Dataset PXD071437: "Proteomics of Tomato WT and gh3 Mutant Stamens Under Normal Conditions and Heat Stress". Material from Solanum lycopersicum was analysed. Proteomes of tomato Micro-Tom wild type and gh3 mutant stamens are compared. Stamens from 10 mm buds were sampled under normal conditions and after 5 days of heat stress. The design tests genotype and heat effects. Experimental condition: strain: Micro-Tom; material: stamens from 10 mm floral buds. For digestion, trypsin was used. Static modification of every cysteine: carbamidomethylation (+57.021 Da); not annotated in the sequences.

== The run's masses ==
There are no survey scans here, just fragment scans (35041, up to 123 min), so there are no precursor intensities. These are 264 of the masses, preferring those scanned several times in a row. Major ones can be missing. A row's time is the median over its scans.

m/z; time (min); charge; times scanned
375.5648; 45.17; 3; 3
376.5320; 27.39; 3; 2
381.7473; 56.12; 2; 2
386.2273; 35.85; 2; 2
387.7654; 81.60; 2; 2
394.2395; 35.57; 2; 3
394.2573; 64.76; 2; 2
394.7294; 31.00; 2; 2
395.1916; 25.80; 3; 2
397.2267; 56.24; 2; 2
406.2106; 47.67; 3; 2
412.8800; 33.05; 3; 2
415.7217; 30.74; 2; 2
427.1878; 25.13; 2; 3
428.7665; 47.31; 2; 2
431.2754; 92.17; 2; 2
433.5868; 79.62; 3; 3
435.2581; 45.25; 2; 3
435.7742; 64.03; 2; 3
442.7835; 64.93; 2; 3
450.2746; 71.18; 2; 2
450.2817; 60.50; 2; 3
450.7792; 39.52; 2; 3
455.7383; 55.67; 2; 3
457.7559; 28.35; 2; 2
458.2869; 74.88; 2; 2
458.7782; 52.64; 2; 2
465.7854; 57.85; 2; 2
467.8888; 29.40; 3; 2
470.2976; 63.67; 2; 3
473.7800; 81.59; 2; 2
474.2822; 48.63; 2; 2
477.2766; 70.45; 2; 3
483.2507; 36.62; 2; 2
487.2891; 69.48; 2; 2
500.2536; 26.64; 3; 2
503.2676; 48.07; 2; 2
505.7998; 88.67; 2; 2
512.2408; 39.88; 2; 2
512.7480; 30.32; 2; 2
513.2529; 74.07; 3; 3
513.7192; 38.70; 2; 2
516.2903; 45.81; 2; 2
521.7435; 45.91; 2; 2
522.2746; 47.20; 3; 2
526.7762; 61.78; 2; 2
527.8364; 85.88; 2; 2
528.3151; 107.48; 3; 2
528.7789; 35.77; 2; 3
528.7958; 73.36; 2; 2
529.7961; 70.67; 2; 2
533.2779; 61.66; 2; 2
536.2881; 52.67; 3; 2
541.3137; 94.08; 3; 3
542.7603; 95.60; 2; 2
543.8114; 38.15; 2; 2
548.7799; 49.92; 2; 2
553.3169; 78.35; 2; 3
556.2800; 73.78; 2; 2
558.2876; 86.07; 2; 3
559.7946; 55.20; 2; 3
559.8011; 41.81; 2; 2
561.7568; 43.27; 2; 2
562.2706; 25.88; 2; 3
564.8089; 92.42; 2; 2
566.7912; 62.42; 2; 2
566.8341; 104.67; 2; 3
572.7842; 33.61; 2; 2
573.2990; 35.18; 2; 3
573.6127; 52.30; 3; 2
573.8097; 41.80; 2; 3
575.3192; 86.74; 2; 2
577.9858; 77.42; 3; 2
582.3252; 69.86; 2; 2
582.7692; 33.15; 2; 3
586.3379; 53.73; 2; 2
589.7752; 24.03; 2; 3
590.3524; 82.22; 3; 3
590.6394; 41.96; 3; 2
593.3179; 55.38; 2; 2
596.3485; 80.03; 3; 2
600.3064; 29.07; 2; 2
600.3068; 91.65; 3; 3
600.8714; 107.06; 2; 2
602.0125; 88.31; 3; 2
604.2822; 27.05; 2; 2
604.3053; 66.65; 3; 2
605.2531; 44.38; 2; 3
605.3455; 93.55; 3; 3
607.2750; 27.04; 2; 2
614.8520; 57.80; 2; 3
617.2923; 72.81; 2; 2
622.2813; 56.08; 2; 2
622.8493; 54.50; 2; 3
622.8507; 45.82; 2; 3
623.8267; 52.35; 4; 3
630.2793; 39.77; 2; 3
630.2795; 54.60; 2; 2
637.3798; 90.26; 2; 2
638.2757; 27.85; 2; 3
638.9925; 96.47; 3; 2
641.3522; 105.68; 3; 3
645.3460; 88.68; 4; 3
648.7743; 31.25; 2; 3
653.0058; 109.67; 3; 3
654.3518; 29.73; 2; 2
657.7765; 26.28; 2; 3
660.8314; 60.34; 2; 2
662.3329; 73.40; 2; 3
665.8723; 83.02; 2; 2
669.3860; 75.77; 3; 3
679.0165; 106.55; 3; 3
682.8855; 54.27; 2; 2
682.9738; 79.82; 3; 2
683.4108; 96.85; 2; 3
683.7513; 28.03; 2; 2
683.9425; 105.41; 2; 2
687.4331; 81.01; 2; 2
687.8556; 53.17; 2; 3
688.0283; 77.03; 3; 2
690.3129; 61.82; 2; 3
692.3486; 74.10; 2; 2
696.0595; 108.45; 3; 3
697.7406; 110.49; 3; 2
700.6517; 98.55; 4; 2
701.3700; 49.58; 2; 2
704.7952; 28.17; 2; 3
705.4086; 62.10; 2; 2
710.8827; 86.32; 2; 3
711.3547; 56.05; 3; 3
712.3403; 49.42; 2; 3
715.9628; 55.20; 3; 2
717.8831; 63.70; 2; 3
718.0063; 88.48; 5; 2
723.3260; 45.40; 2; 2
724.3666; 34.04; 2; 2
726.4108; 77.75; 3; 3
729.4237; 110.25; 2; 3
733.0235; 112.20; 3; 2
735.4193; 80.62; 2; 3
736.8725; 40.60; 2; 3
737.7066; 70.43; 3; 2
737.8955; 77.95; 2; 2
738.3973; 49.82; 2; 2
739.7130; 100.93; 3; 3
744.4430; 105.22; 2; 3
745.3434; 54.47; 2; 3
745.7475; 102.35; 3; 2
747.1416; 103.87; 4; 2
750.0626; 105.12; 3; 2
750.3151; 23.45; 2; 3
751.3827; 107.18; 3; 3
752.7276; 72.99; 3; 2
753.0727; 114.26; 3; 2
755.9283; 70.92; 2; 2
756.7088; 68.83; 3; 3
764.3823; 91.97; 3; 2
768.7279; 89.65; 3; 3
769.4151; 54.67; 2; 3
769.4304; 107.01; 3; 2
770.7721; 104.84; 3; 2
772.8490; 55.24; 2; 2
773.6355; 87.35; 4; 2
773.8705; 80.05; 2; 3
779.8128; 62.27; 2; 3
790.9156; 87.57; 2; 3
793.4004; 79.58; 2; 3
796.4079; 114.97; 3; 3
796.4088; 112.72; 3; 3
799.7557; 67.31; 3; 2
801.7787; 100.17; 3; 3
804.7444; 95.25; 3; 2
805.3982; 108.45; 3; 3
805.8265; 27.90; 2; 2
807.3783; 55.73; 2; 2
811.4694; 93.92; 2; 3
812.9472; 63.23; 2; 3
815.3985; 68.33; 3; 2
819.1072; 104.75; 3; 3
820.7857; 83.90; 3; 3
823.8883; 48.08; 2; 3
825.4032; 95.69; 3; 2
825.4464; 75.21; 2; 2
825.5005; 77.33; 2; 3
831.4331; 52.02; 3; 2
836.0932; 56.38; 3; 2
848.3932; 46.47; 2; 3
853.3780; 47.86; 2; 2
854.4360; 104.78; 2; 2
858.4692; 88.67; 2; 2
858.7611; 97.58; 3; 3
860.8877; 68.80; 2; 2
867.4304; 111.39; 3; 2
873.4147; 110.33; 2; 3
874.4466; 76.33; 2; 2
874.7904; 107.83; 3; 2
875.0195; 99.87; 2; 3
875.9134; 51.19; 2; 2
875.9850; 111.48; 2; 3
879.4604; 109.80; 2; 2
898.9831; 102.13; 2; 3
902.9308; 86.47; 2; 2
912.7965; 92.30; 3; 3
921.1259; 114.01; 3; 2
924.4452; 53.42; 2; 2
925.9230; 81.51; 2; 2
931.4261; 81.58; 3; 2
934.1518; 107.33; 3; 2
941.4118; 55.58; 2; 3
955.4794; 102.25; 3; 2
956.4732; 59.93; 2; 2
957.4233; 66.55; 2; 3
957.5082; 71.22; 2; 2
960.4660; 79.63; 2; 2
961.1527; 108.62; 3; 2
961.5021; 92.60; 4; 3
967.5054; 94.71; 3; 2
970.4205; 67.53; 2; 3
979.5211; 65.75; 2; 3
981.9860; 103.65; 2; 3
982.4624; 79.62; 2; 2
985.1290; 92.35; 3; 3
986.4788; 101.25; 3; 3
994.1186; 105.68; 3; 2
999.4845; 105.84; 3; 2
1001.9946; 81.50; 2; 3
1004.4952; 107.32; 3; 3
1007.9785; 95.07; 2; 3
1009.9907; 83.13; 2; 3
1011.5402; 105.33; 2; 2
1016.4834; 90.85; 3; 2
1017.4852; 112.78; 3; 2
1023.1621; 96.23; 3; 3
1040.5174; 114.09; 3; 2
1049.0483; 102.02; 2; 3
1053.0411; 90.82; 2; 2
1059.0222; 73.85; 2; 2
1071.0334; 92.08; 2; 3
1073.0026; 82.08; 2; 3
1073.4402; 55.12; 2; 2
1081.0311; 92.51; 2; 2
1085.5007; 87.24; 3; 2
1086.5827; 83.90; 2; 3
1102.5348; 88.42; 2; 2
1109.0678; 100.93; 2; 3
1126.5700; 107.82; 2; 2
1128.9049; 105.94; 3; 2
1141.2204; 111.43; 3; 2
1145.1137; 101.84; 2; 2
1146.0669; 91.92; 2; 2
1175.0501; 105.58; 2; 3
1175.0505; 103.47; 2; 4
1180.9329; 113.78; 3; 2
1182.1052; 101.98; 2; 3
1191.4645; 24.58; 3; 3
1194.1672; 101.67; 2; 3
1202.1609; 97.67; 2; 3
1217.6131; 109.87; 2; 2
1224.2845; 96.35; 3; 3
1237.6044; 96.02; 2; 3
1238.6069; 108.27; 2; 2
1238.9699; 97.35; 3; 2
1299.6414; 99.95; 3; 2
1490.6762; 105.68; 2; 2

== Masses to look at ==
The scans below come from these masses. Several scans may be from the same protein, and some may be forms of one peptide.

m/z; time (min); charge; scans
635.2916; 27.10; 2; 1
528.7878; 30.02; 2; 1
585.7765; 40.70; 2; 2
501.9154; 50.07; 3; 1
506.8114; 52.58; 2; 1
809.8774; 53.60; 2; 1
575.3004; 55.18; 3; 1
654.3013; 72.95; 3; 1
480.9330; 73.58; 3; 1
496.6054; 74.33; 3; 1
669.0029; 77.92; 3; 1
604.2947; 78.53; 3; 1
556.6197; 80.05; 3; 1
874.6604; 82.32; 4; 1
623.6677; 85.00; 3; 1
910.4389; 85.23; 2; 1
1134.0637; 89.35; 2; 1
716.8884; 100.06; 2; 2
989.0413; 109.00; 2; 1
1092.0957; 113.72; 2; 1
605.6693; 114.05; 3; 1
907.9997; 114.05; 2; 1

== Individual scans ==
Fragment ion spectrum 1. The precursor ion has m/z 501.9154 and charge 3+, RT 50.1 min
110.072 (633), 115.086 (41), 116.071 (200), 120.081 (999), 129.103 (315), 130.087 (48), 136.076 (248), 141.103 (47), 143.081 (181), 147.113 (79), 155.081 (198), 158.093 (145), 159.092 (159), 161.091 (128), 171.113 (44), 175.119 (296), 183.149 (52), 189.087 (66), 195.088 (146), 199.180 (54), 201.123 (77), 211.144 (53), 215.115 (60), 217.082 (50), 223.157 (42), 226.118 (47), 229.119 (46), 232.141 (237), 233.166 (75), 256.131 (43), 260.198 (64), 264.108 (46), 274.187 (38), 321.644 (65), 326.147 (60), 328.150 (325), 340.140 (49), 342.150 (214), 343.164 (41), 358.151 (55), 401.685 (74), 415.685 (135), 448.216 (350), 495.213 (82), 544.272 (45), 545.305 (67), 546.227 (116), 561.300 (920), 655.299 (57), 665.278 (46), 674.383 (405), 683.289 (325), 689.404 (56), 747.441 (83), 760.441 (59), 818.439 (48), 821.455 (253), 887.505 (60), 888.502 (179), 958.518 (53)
Putative peptide: STHGYHFILSEGR 0.99
Identified fragments: 120.081: immonium F, 561.300: y5, 110.072: immonium H, 674.383: y6, 448.216: y4, 683.289: b6, 175.119: y1, 821.455: y7, 136.076: immonium Y, 232.141: y2, 342.150: b6++, 195.088: internal-HG, 158.093: y1-NH3, 415.685: b7++, 161.091: a2, 546.227: b5, 495.213: internal-HGYH, 201.123: internal-LS, 189.087: b2, 326.147: b3, 215.115: y2-NH3, 655.299: a6, 358.151: internal-HGY, 958.518: y8, 217.082: internal-SE, 665.278: b6-H2O, 544.272: y5-NH3

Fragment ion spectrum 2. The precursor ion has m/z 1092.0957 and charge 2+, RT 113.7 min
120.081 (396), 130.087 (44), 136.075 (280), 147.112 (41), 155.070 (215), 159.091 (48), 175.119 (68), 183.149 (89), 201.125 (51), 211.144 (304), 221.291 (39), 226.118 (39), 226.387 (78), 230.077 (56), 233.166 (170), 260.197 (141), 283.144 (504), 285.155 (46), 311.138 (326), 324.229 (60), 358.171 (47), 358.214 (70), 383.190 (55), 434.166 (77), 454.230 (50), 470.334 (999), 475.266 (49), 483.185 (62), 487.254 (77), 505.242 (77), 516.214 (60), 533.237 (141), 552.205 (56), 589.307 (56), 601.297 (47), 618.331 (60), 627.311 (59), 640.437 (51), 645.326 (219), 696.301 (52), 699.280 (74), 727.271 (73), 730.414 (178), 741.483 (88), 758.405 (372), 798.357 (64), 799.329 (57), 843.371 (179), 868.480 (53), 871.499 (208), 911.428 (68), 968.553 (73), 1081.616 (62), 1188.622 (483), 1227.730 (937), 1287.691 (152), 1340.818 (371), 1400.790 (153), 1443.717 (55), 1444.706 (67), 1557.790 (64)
Putative peptide: FYFGDNVLPLFETGIPLLK 0.90
Identified fragments: 470.334: y4, 1227.730: y11, 283.144: a2, 120.081: immonium F, 1340.818: y12, 311.138: b2, 211.144: internal-LP, 136.075: immonium Y, 645.326: internal-PLFETG, 843.371: b7, 260.197: y2, 183.149: internal-LP-CO, 741.483: y7, 487.254: internal-PLFE, 434.166: internal-FGDN, 727.271: b6-NH3, 358.214: internal-PLF, 483.185: internal-YFGD, 324.229: internal-LPL, 230.077: internal-DN, 640.437: y6, 130.087: y1-NH3, 147.112: y1

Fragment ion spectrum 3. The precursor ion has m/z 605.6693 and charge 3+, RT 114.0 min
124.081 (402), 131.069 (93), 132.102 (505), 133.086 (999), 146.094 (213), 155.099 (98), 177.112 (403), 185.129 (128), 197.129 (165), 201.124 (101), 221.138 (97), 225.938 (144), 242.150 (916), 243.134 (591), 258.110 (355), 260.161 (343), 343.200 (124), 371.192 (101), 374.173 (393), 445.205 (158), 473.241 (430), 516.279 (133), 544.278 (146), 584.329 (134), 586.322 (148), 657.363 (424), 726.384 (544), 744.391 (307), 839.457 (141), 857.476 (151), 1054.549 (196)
Putative peptide: APFEVISLAGSIADALQI 0.90
Identified fragments: 242.150: y2-H2O, 243.134: y2-NH3, 726.384: b7-H2O, 132.102: y1, 473.241: internal-PFEV, 657.363: b6, 374.173: internal-PFE, 258.110: internal-ADA, 260.161: y2, 744.391: b7, 1054.549: b11-H2O, 445.205: b4, 857.476: b8, 586.322: internal-PFEVI, 544.278: b5, 516.279: a5, 371.192: internal-IADA

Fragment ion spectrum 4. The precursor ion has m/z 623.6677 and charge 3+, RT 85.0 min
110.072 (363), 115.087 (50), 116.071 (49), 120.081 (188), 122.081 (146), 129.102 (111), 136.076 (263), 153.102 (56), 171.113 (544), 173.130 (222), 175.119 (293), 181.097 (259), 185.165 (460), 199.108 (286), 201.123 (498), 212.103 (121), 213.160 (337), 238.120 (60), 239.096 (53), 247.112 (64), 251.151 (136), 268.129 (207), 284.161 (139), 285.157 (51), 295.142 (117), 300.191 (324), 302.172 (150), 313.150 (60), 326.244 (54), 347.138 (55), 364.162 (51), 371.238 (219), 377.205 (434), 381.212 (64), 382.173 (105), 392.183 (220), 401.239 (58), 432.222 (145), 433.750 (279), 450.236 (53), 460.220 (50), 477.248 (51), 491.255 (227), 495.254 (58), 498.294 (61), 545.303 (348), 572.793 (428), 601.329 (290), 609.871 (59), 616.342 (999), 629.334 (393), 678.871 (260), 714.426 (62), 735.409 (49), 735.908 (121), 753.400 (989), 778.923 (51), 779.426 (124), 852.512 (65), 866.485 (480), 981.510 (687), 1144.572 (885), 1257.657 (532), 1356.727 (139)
Putative peptide: GGPTSLVIYDIHALQER 0.99
Identified fragments: 616.342: y5, 753.400: y6, 1144.572: y9, 981.510: y8, 171.113: internal-PT-CO, 1257.657: y10, 201.123: internal-SL, 866.485: y7, 185.165: internal-LV-CO, 377.205: y6++, 572.793: y9++, 629.334: y10++, 110.072: immonium H, 545.303: y4, 213.160: internal-LV, 300.191: internal-SLV, 175.119: y1, 199.108: internal-PT, 433.750: y7++, 136.076: immonium Y, 678.871: y11++, 181.097: internal-PT-H2O, 491.255: y8++, 173.130: internal-SL-CO, 392.183: internal-IYD, 302.172: internal-TSL, 432.222: y3, 284.161: internal-TSL-H2O, 1356.727: y11, 251.151: internal-IH, 212.103: b3, 295.142: b4-H2O, 382.173: b5-H2O, 498.294: internal-PTSLV, 313.150: b4, 401.239: internal-TSLV, 495.254: b6-H2O, 326.244: internal-LVI, 285.157: a4, 778.923: y13++, 735.409: y12++

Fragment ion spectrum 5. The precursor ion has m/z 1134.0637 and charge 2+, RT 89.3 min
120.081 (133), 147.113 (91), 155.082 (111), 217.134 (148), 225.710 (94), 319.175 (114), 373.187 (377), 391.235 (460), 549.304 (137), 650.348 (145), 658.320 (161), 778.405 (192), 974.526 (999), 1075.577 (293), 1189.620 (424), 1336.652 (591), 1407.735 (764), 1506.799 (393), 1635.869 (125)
Putative peptide: MAGPFQEVAFNTPVGATSAPFK 0.99
Identified fragments: 974.526: y10, 1407.735: y14, 391.235: y3, 1189.620: y12, 1506.799: y15, 373.187: internal-PFQ, 1075.577: y11, 778.405: y8, 650.348: y6, 549.304: y5, 120.081: immonium F, 155.082: internal-GP, 147.113: y1

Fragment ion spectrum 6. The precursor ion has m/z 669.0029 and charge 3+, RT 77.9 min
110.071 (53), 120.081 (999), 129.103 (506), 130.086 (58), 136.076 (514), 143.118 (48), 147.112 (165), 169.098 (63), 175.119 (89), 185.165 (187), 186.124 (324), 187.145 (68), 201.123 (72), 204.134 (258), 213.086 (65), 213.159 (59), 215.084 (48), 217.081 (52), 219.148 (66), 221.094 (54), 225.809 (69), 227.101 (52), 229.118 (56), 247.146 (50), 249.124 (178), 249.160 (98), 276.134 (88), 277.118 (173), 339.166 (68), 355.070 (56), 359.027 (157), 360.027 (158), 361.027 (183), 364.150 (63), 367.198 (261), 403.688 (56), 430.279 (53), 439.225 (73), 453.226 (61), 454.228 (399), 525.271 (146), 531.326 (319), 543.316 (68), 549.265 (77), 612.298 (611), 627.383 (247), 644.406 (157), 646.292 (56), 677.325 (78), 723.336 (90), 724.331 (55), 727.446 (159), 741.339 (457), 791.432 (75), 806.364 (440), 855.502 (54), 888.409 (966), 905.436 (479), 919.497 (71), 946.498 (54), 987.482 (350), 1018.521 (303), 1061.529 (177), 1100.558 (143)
Putative peptide: GKSEFQEVLVFESASYGK 0.99
Identified fragments: 120.081: immonium F, 888.409: y8, 612.298: y6, 136.076: immonium Y, 129.103: y1-H2O, 905.436: b8, 741.339: y7, 806.364: b7, 454.228: y4, 987.482: y9, 186.124: b2, 1018.521: b9, 367.198: y3, 204.134: y2, 185.165: internal-VL-CO, 249.124: internal-EF-CO, 277.118: internal-EF, 147.112: y1, 525.271: y5, 1100.558: y10, 723.336: y7-H2O, 276.134: internal-FQ, 677.325: b6, 549.265: b5, 201.123: internal-EV-CO, 339.166: b6++, 219.148: internal-VF-CO, 169.098: b2-NH3, 364.150: internal-SEF, 453.226: b8++, 213.159: internal-VL, 130.086: y1-NH3, 403.688: b7++, 229.118: internal-EV, 221.094: internal-YG, 217.081: internal-SE, 247.146: internal-VF

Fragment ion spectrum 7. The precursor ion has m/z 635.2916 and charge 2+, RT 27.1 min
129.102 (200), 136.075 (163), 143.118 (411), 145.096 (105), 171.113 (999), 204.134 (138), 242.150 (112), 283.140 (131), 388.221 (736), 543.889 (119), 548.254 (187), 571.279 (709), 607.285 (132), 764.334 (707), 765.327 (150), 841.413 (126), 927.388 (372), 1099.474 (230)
Putative peptide: VAATYSECPSGK 0.99
Identified fragments: 171.113: b2, 388.221: y4, 764.334: y7, 143.118: a2, 927.388: y8, 1099.474: y10, 129.102: y1-H2O, 548.254: y5, 136.075: immonium Y, 204.134: y2, 242.150: b3

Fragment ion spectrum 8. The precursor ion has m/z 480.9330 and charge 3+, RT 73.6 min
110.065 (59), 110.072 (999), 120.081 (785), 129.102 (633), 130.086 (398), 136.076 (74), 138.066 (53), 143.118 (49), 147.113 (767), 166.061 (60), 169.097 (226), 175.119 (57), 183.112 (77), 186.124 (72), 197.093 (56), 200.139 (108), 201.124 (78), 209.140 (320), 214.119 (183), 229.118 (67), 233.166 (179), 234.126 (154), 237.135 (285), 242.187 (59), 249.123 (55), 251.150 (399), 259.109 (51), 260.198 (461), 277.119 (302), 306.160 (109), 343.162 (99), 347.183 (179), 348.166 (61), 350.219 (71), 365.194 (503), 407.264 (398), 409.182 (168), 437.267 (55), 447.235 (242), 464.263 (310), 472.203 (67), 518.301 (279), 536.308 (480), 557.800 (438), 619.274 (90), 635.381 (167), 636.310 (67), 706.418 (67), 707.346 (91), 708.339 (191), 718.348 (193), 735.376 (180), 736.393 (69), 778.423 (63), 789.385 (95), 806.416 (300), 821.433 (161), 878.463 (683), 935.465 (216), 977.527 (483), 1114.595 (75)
Putative peptide: VNLHVGDAVEFLK 0.99
Identified fragments: 110.072: immonium H, 120.081: immonium F, 147.113: y1, 878.463: y8, 129.102: y1-H2O, 365.194: internal-NLH, 977.527: y9, 536.308: y4, 260.198: y2, 557.800: y10++, 251.150: internal-LH, 407.264: y3, 130.086: y1-NH3, 209.140: internal-HV-CO, 464.263: b4, 277.119: internal-EF, 806.416: b8, 237.135: internal-HV, 518.301: y4-H2O, 447.235: b4-NH3, 718.348: b7-NH3, 214.119: b2, 735.376: b7, 409.182: internal-HVGD, 635.381: y5, 343.162: internal-VGDA, 789.385: b8-NH3, 201.124: internal-VE-CO, 1114.595: y10, 186.124: a2, 350.219: internal-LHV, 706.418: y6, 229.118: internal-VE, 778.423: a8, 242.187: y2-H2O, 197.093: b2-NH3, 249.123: internal-EF-CO, 259.109: internal-EF-H2O

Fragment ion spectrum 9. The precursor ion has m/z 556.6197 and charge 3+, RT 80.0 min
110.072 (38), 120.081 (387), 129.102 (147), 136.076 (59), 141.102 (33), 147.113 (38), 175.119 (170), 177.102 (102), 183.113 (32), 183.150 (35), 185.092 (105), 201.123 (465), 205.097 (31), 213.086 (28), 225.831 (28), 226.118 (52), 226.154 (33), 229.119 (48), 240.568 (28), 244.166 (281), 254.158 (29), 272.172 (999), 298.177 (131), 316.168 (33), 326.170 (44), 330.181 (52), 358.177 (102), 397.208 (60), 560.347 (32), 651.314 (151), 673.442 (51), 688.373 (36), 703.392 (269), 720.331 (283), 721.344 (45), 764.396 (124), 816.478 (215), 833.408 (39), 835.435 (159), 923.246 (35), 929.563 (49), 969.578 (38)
Putative peptide: KYFPDLAIGFEDPR 0.90
Identified fragments: 272.172: y2, 201.123: internal-DL-CO, 120.081: immonium F, 720.331: y6, 175.119: y1, 835.435: b7, 651.314: b5, 764.396: b6, 185.092: internal-PD-CO, 177.102: internal-GF-CO, 397.208: internal-PDLA, 136.076: immonium Y, 229.119: internal-DL, 326.170: internal-PDL, 833.408: y7, 205.097: internal-GF, 213.086: internal-PD

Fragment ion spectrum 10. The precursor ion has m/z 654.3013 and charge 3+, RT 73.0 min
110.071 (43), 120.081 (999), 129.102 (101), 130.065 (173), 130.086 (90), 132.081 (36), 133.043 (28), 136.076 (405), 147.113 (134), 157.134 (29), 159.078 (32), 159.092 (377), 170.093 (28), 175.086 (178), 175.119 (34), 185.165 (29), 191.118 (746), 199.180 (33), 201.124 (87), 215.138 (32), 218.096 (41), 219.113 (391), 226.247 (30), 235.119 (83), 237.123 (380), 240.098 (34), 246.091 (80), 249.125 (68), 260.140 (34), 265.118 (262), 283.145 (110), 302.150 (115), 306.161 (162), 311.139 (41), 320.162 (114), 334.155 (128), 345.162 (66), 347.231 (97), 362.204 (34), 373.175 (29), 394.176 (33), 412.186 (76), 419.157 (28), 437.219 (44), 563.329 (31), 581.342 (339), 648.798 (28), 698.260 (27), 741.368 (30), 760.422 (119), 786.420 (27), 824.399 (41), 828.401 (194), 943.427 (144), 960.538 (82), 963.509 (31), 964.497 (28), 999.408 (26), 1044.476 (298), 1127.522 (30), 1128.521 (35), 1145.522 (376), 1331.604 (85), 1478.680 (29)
Putative peptide: AFTYFWTTDSCPHTVK 0.99
Identified fragments: 120.081: immonium F, 191.118: a2, 136.076: immonium Y, 219.113: b2, 237.123: internal-TY-CO, 159.092: immonium W, 1145.522: y10, 581.342: y5, 1044.476: y9, 265.118: internal-TY, 828.401: y7, 306.161: internal-FW-CO, 943.427: y8, 147.113: y1, 334.155: internal-FW, 302.150: b3-H2O, 320.162: b3, 283.145: internal-YF-CO, 129.102: y1-H2O, 347.231: y3, 130.086: y1-NH3, 201.124: internal-TV, 1331.604: y11, 235.119: internal-PH, 412.186: internal-FTY, 249.125: internal-FT, 110.071: immonium H, 311.139: internal-YF, 1128.521: y10-NH3, 394.176: internal-FTY-H2O, 563.329: y5-H2O, 741.368: y6, 1127.522: y10-H2O, 1478.680: y12, 133.043: immonium C(cam)

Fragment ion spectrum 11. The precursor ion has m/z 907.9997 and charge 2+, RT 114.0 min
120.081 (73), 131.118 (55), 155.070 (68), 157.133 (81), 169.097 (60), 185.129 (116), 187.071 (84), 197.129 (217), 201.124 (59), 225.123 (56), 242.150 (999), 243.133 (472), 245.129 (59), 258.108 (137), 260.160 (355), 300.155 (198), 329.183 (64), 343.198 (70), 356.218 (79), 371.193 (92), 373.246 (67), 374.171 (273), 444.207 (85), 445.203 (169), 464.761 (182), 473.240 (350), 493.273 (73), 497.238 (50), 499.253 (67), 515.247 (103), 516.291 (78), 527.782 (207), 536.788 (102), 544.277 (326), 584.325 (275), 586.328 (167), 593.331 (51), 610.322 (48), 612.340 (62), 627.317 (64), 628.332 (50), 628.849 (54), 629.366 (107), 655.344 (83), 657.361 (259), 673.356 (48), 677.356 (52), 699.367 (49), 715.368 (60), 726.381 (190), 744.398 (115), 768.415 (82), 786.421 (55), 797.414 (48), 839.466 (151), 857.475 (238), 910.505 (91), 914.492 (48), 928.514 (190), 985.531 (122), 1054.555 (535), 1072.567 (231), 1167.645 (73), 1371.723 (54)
Same neutral mass as scan 3, at another charge and at about the same time. The peaks in common include scan 3's b4, b5, b6, b7, b8 and y2.
Putative peptide: APFEVISLAGSIADALQI 0.99
Identified fragments: 242.150: y2-H2O, 1054.555: b11-H2O, 243.133: y2-NH3, 260.160: y2, 473.240: internal-PFEV, 544.277: b5, 374.171: internal-PFE, 657.361: b6, 857.475: b8, 1072.567: b11, 300.155: internal-IAD, 928.514: b9, 726.381: b7-H2O, 445.203: b4, 839.466: b8-H2O, 258.108: internal-ADA, 985.531: b10, 185.129: internal-LA, 744.398: b7, 629.366: a6, 371.193: internal-IADA, 910.505: b9-H2O, 187.071: internal-AD, 157.133: internal-LA-CO, 356.218: y3-NH3, 120.081: immonium F, 1167.645: b12-H2O, 373.246: y3, 329.183: internal-SLAG, 612.340: y6-H2O, 169.097: b2, 245.129: internal-PF, 201.124: internal-IS, 1371.723: b14, 673.356: internal-PFEVIS

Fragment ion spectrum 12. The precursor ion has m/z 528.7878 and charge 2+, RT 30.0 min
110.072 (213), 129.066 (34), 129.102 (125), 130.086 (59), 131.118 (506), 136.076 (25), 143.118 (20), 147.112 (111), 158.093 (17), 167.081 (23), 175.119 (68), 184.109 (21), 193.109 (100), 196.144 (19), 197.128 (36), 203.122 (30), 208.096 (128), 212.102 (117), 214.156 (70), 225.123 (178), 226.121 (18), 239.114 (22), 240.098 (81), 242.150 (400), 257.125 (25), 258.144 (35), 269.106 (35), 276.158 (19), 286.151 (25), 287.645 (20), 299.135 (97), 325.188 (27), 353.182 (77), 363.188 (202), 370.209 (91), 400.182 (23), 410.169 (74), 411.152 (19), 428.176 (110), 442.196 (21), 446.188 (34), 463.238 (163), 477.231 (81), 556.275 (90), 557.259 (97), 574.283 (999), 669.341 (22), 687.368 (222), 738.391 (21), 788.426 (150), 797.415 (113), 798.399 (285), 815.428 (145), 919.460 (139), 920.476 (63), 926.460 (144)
Putative peptide: LQQLPNSEK 0.99
Identified fragments: 574.283: y5, 242.150: b2, 798.399: y7-NH3, 687.368: y6, 363.188: y3, 225.123: b2-NH3, 463.238: y8-H2O++, 815.428: y7, 926.460: y8-NH3, 129.102: y1-H2O, 212.102: internal-PN, 797.415: y7-H2O, 147.112: y1, 428.176: internal-PNSE, 299.135: internal-PNS, 557.259: y5-NH3, 370.209: b3, 556.275: y5-H2O, 477.231: y4, 353.182: b3-NH3, 214.156: a2, 130.086: y1-NH3, 258.144: y2-H2O, 325.188: internal-LPN, 257.125: internal-QQ, 184.109: internal-PN-CO, 287.645: y5++, 276.158: y2

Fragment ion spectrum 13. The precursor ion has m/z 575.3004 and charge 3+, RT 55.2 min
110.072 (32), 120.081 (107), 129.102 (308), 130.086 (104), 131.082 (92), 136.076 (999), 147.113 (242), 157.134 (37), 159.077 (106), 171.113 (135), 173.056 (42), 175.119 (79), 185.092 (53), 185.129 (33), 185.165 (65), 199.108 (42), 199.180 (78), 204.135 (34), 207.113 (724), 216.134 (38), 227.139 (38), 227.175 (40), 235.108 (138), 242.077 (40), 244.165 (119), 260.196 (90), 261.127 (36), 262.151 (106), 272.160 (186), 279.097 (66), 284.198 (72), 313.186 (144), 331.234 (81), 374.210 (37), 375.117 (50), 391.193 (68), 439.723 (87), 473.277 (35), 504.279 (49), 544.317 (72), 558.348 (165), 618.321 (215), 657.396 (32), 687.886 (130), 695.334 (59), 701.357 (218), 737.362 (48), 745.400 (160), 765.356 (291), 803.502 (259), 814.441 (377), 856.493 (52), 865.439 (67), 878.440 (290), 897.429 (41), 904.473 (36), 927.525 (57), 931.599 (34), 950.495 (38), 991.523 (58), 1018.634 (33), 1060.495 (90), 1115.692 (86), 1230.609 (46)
Putative peptide: AYDGSDPSKPIYVAIK 0.99
Identified fragments: 136.076: immonium Y, 207.113: a2, 129.102: y1-H2O, 803.502: y7, 147.113: y1, 558.348: y10++, 745.400: y14++, 313.186: internal-PSK, 235.108: b2, 171.113: internal-VA, 687.886: y13++, 130.086: y1-NH3, 260.196: y2, 1115.692: y10, 331.234: y3, 284.198: internal-VAI, 544.317: internal-PIYVA, 279.097: internal-YD, 185.092: internal-PS, 375.117: internal-DGSD, 173.056: internal-DG, 216.134: internal-SK, 374.210: internal-PIY, 157.134: internal-AI-CO, 473.277: internal-PIYV, 931.599: y8, 185.129: internal-AI, 1018.634: y9, 657.396: internal-PIYVAI

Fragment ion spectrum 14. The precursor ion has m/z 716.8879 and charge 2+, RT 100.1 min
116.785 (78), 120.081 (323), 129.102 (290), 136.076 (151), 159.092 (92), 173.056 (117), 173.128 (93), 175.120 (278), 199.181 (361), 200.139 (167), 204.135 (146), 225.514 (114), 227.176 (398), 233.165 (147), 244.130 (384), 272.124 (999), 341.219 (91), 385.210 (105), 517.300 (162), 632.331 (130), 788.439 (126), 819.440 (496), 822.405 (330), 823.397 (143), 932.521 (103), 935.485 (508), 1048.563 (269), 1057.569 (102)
Putative peptide: unassigned

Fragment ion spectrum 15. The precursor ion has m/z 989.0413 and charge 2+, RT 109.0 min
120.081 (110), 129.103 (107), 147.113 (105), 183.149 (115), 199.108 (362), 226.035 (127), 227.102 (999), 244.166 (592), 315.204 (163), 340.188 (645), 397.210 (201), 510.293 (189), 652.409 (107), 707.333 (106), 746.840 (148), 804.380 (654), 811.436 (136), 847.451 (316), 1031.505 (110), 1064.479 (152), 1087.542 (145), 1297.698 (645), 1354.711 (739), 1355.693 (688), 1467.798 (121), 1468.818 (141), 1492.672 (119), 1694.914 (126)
Putative peptide: LGLPELGPIEFYGYIAPK 0.99
Identified fragments: 1354.711: y12, 1297.698: y11, 340.188: internal-LPE, 244.166: y2, 847.451: y15++, 397.210: internal-GLPE, 510.293: b5, 315.204: y3, 1087.542: y9, 811.436: y7, 1467.798: y13, 120.081: immonium F, 129.103: y1-H2O, 147.113: y1

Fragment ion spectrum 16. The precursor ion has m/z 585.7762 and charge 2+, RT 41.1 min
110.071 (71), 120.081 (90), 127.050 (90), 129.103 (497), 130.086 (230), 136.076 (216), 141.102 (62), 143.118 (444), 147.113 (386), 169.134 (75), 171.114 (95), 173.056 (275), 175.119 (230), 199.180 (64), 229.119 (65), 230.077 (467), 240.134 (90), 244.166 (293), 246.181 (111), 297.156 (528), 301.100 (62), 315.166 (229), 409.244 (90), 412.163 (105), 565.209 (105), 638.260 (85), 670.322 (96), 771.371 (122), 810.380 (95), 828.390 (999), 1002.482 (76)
Putative peptide: GDGLGTCTYVK 0.99
Identified fragments: 828.390: y7, 129.103: y1-H2O, 230.077: b3, 143.118: internal-GL-CO, 147.113: y1, 173.056: b2, 130.086: y1-NH3, 136.076: immonium Y, 771.371: y6, 246.181: y2, 670.322: y5, 171.114: internal-GL, 810.380: y7-H2O, 409.244: y3

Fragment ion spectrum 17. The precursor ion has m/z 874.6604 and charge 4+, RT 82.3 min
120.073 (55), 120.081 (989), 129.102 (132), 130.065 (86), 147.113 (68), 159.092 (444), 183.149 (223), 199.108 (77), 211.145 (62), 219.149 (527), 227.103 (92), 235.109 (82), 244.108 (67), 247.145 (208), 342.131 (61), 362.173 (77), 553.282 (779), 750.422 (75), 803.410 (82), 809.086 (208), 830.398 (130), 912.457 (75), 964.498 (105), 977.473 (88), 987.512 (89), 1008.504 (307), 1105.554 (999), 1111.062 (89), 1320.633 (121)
Putative peptide: VFDPELEANCHSTVVSGWFSQPPTSFDGKEK 0.60
Identified fragments: 1105.554: y10, 120.081: immonium F, 553.282: y10++, 219.149: a2, 159.092: immonium W, 1008.504: y9, 247.145: b2, 129.102: y1-H2O, 830.398: b7, 1320.633: y12, 227.103: internal-PE, 235.109: internal-FS, 199.108: internal-PT, 362.173: b3, 147.113: y1, 244.108: internal-GW, 342.131: internal-DPE

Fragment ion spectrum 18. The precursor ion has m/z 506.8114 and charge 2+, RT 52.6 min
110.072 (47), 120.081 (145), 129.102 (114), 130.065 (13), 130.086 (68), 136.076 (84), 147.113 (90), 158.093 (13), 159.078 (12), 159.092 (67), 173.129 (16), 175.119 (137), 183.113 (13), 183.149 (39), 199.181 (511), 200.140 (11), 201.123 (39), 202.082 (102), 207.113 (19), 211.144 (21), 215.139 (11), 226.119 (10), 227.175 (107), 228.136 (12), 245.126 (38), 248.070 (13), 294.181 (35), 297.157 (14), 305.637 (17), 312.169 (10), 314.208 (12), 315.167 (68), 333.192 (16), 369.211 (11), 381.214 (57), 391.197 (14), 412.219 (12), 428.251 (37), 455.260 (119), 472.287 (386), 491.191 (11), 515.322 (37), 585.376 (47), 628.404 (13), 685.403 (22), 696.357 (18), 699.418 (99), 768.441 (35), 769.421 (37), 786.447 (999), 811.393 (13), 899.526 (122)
Putative peptide: IISNIPISR 0.99
Identified fragments: 786.447: y7, 199.181: a2, 472.287: y4, 175.119: y1, 899.526: y8, 455.260: y4-NH3, 227.175: b2, 202.082: internal-SN, 699.418: y6, 315.167: internal-ISN, 585.376: y5, 183.149: internal-IP-CO, 201.123: internal-IS, 245.126: y2-NH3, 428.251: b4, 769.421: y7-NH3, 768.441: y7-H2O, 211.144: internal-IP, 173.129: internal-IS-CO, 297.157: internal-ISN-H2O, 183.113: internal-IS-H2O, 158.093: y1-NH3, 412.219: internal-SNIP, 314.208: b3, 228.136: y4-NH3++

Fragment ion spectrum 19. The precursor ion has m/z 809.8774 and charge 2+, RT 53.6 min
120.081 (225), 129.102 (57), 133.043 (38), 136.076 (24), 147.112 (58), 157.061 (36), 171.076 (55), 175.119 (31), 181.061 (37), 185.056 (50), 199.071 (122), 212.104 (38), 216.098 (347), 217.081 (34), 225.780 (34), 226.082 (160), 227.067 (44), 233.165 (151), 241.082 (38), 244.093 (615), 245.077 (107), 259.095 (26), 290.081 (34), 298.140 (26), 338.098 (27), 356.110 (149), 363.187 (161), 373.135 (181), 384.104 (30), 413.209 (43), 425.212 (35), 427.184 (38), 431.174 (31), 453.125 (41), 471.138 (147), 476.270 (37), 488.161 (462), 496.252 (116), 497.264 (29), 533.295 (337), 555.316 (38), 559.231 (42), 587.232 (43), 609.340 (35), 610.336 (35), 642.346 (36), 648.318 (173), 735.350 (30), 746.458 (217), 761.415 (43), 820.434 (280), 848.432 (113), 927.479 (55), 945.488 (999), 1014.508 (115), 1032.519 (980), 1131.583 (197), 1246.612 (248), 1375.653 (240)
Putative peptide: NEEDVSPSLDGLSEK 0.99
Identified fragments: 945.488: y9, 1032.519: y10, 244.093: b2, 488.161: b4, 216.098: a2, 533.295: y5, 1246.612: y12, 1375.653: y13, 1131.583: y11, 373.135: b3, 648.318: y6, 363.187: y3, 226.082: b2-H2O, 356.110: b3-NH3, 471.138: b4-NH3, 199.071: internal-SE-H2O, 1014.508: y10-H2O, 848.432: y8, 245.077: internal-ED, 147.112: y1, 129.102: y1-H2O, 927.479: y9-H2O, 227.067: b2-NH3, 587.232: b5, 559.231: a5, 476.270: y4, 217.081: internal-SE, 431.174: internal-EDVS

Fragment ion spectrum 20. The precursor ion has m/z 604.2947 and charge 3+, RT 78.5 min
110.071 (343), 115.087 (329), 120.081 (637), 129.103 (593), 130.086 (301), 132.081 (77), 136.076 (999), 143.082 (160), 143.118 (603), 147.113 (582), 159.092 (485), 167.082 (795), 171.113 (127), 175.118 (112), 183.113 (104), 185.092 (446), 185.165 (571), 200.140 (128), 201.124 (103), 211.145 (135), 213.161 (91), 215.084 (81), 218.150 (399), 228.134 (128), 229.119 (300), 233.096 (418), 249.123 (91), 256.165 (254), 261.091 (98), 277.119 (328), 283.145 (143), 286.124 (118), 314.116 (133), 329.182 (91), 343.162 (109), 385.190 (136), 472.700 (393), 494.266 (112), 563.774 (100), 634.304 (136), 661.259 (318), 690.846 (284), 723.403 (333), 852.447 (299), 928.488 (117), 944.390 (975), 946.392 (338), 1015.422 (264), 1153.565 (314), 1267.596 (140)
Putative peptide: EMAVLNDWETKFEAK 0.99
Identified fragments: 120.081: immonium F, 129.103: y1-H2O, 147.113: y1, 159.092: immonium W, 233.096: a2, 218.150: y2, 723.403: y6, 130.086: y1-NH3, 852.447: y7, 690.846: y11++, 1267.596: y10, 634.304: y10++, 314.116: b3-H2O, 200.140: y2-H2O, 494.266: y4, 343.162: internal-LND, 201.124: y2-NH3, 261.091: b2, 329.182: y3-H2O
Likely co-fragmented peptide: AALVEFYAPWCGHCK, charge 3, m/z 603.61; its peaks: 143.082: b2, 256.165: b3, 661.259: y5, 944.390: y7, 1015.422: y8

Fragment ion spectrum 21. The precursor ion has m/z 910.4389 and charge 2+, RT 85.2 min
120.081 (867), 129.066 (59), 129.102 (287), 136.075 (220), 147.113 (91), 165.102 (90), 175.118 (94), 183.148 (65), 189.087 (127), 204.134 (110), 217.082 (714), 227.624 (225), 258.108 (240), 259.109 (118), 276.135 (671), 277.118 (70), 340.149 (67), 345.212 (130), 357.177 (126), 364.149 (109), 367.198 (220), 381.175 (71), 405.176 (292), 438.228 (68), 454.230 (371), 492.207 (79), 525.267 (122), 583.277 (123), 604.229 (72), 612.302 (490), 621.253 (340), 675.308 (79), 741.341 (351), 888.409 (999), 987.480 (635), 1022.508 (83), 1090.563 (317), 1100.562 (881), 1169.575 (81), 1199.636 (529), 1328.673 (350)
Relative to scan 6, this peptide measures about 185.12 Da lighter. Recurring here: scan 6's y3, y4, y5, y6, y7, y8, y9 and y10. Shifted by that mass: that scan's b5 to 364.149 (b3 here), b6 to 492.207 (b4 here), b7 to 621.253 (b5 here).
Putative peptide: SEFQEVLVFESASYGK 0.99
Identified fragments: 888.409: y8, 1100.562: y10, 120.081: immonium F, 217.082: b2, 276.135: internal-FQ, 987.480: y9, 1199.636: y11, 612.302: y6, 454.230: y4, 741.341: y7, 1328.673: y12, 621.253: b5, 405.176: internal-EFQ, 129.102: y1-H2O, 258.108: internal-QE, 136.075: immonium Y, 367.198: y3, 189.087: a2, 357.177: internal-QEV, 525.267: y5, 259.109: internal-EF-H2O, 204.134: y2, 364.149: b3, 147.113: y1, 492.207: b4, 604.229: b5-NH3, 277.118: internal-EF

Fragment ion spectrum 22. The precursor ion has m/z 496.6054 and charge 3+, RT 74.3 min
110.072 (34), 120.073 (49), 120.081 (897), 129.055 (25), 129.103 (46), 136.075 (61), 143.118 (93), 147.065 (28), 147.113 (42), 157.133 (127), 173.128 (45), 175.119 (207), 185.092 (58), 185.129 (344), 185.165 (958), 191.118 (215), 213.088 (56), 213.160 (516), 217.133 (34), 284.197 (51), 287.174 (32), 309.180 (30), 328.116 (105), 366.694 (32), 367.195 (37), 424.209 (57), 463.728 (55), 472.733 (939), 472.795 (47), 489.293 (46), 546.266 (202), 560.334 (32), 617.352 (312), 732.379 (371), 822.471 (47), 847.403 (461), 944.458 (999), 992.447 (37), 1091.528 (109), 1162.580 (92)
Putative peptide: IVIAFPDDGAWKR 0.99
Identified fragments: 944.458: y8, 185.165: a2, 472.733: y8++, 120.081: immonium F, 213.160: b2, 847.403: y7, 732.379: y6, 185.129: internal-IA, 617.352: y5, 175.119: y1, 546.266: y9++, 157.133: internal-IA-CO, 1091.528: y9, 328.116: internal-PDD, 185.092: internal-PD-CO, 424.209: y7++, 213.088: internal-PD, 463.728: y8-H2O++, 284.197: internal-VIA, 489.293: y3, 560.334: y4, 366.694: y6++, 309.180: y5++

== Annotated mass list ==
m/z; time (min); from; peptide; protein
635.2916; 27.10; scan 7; VAATYSECPSGK; Peptidyl-prolyl cis-trans isomerase (A0A3Q7J7T9)
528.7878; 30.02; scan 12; LQQLPNSEK; ribose-phosphate diphosphokinase (A0A3Q7IBY7)
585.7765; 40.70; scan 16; GDGLGTCTYVK; Peptidyl-prolyl cis-trans isomerase (A0A3Q7J7T9)
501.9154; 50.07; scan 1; STHGYHFILSEGR; Peptidyl-prolyl cis-trans isomerase (A0A3Q7J7T9)
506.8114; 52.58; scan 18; IISNIPISR; ribose-phosphate diphosphokinase (A0A3Q7IBY7)
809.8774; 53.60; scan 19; NEEDVSPSLDGLSEK; Cytochrome b5 heme-binding domain-containing protein (A0A3Q7HKF5)
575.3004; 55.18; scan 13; AYDGSDPSKPIYVAIK; Cytochrome b5 heme-binding domain-containing protein (A0A3Q7HKF5)
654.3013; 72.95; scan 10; AFTYFWTTDSCPHTVK; ribose-phosphate diphosphokinase (A0A3Q7IBY7)
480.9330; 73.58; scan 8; VNLHVGDAVEFLK; SPM1
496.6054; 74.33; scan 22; IVIAFPDDGAWKR; ribose-phosphate diphosphokinase (A0A3Q7IBY7)
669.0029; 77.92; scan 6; GKSEFQEVLVFESASYGK; SPM1
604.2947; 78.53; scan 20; EMAVLNDWETKFEAK; Cytochrome b5 heme-binding domain-containing protein (A0A3Q7HKF5)
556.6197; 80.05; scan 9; KYFPDLAIGFEDPR; SPM1
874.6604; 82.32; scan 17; VFDPELEANCHSTVVSGWFSQPPTSFDGKEK (uncertain); SPM1, if the peptide is right
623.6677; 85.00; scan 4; GGPTSLVIYDIHALQER; ribose-phosphate diphosphokinase (A0A3Q7IBY7)
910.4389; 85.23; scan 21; SEFQEVLVFESASYGK; SPM1
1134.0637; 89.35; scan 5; MAGPFQEVAFNTPVGATSAPFK; Peptidyl-prolyl cis-trans isomerase (A0A3Q7J7T9)
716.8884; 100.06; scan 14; unassigned; -
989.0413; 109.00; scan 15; LGLPELGPIEFYGYIAPK; ABCI6
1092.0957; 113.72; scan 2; FYFGDNVLPLFETGIPLLK; ribose-phosphate diphosphokinase (A0A3Q7IBY7)
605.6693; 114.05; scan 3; APFEVISLAGSIADALQI; ribose-phosphate diphosphokinase (A0A3Q7IBY7)
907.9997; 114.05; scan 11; APFEVISLAGSIADALQI; ribose-phosphate diphosphokinase (A0A3Q7IBY7)

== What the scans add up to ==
- Scans 1, 5, 7 and 16: 4 peptides of Peptidyl-prolyl cis-trans isomerase (LOC101255071, A0A3Q7J7T9). These scans cover residues 70-80, 118-129 and 142-176 of its 178 residues.
- Scans 2, 3, 4, 10, 11, 12, 18 and 22: 7 peptides of ribose-phosphate diphosphokinase (LOC101252123, A0A3Q7IBY7). These scans cover residues 125-169, 172-193, 284-299 and 305-322 of its 322 residues.
- Scans 6, 8, 9 and 21: 4 peptides of spermidine synthase (SPM1, Q7XBB3). These scans cover residues 81-98 and 172-198 of its 356 residues. Scan 17 may belong here too.
- Scans 13, 19 and 20: 3 peptides of Cytochrome b5 heme-binding domain-containing protein (A0A3Q7HKF5). These scans cover residues 10-25 and 62-91 of its 100 residues.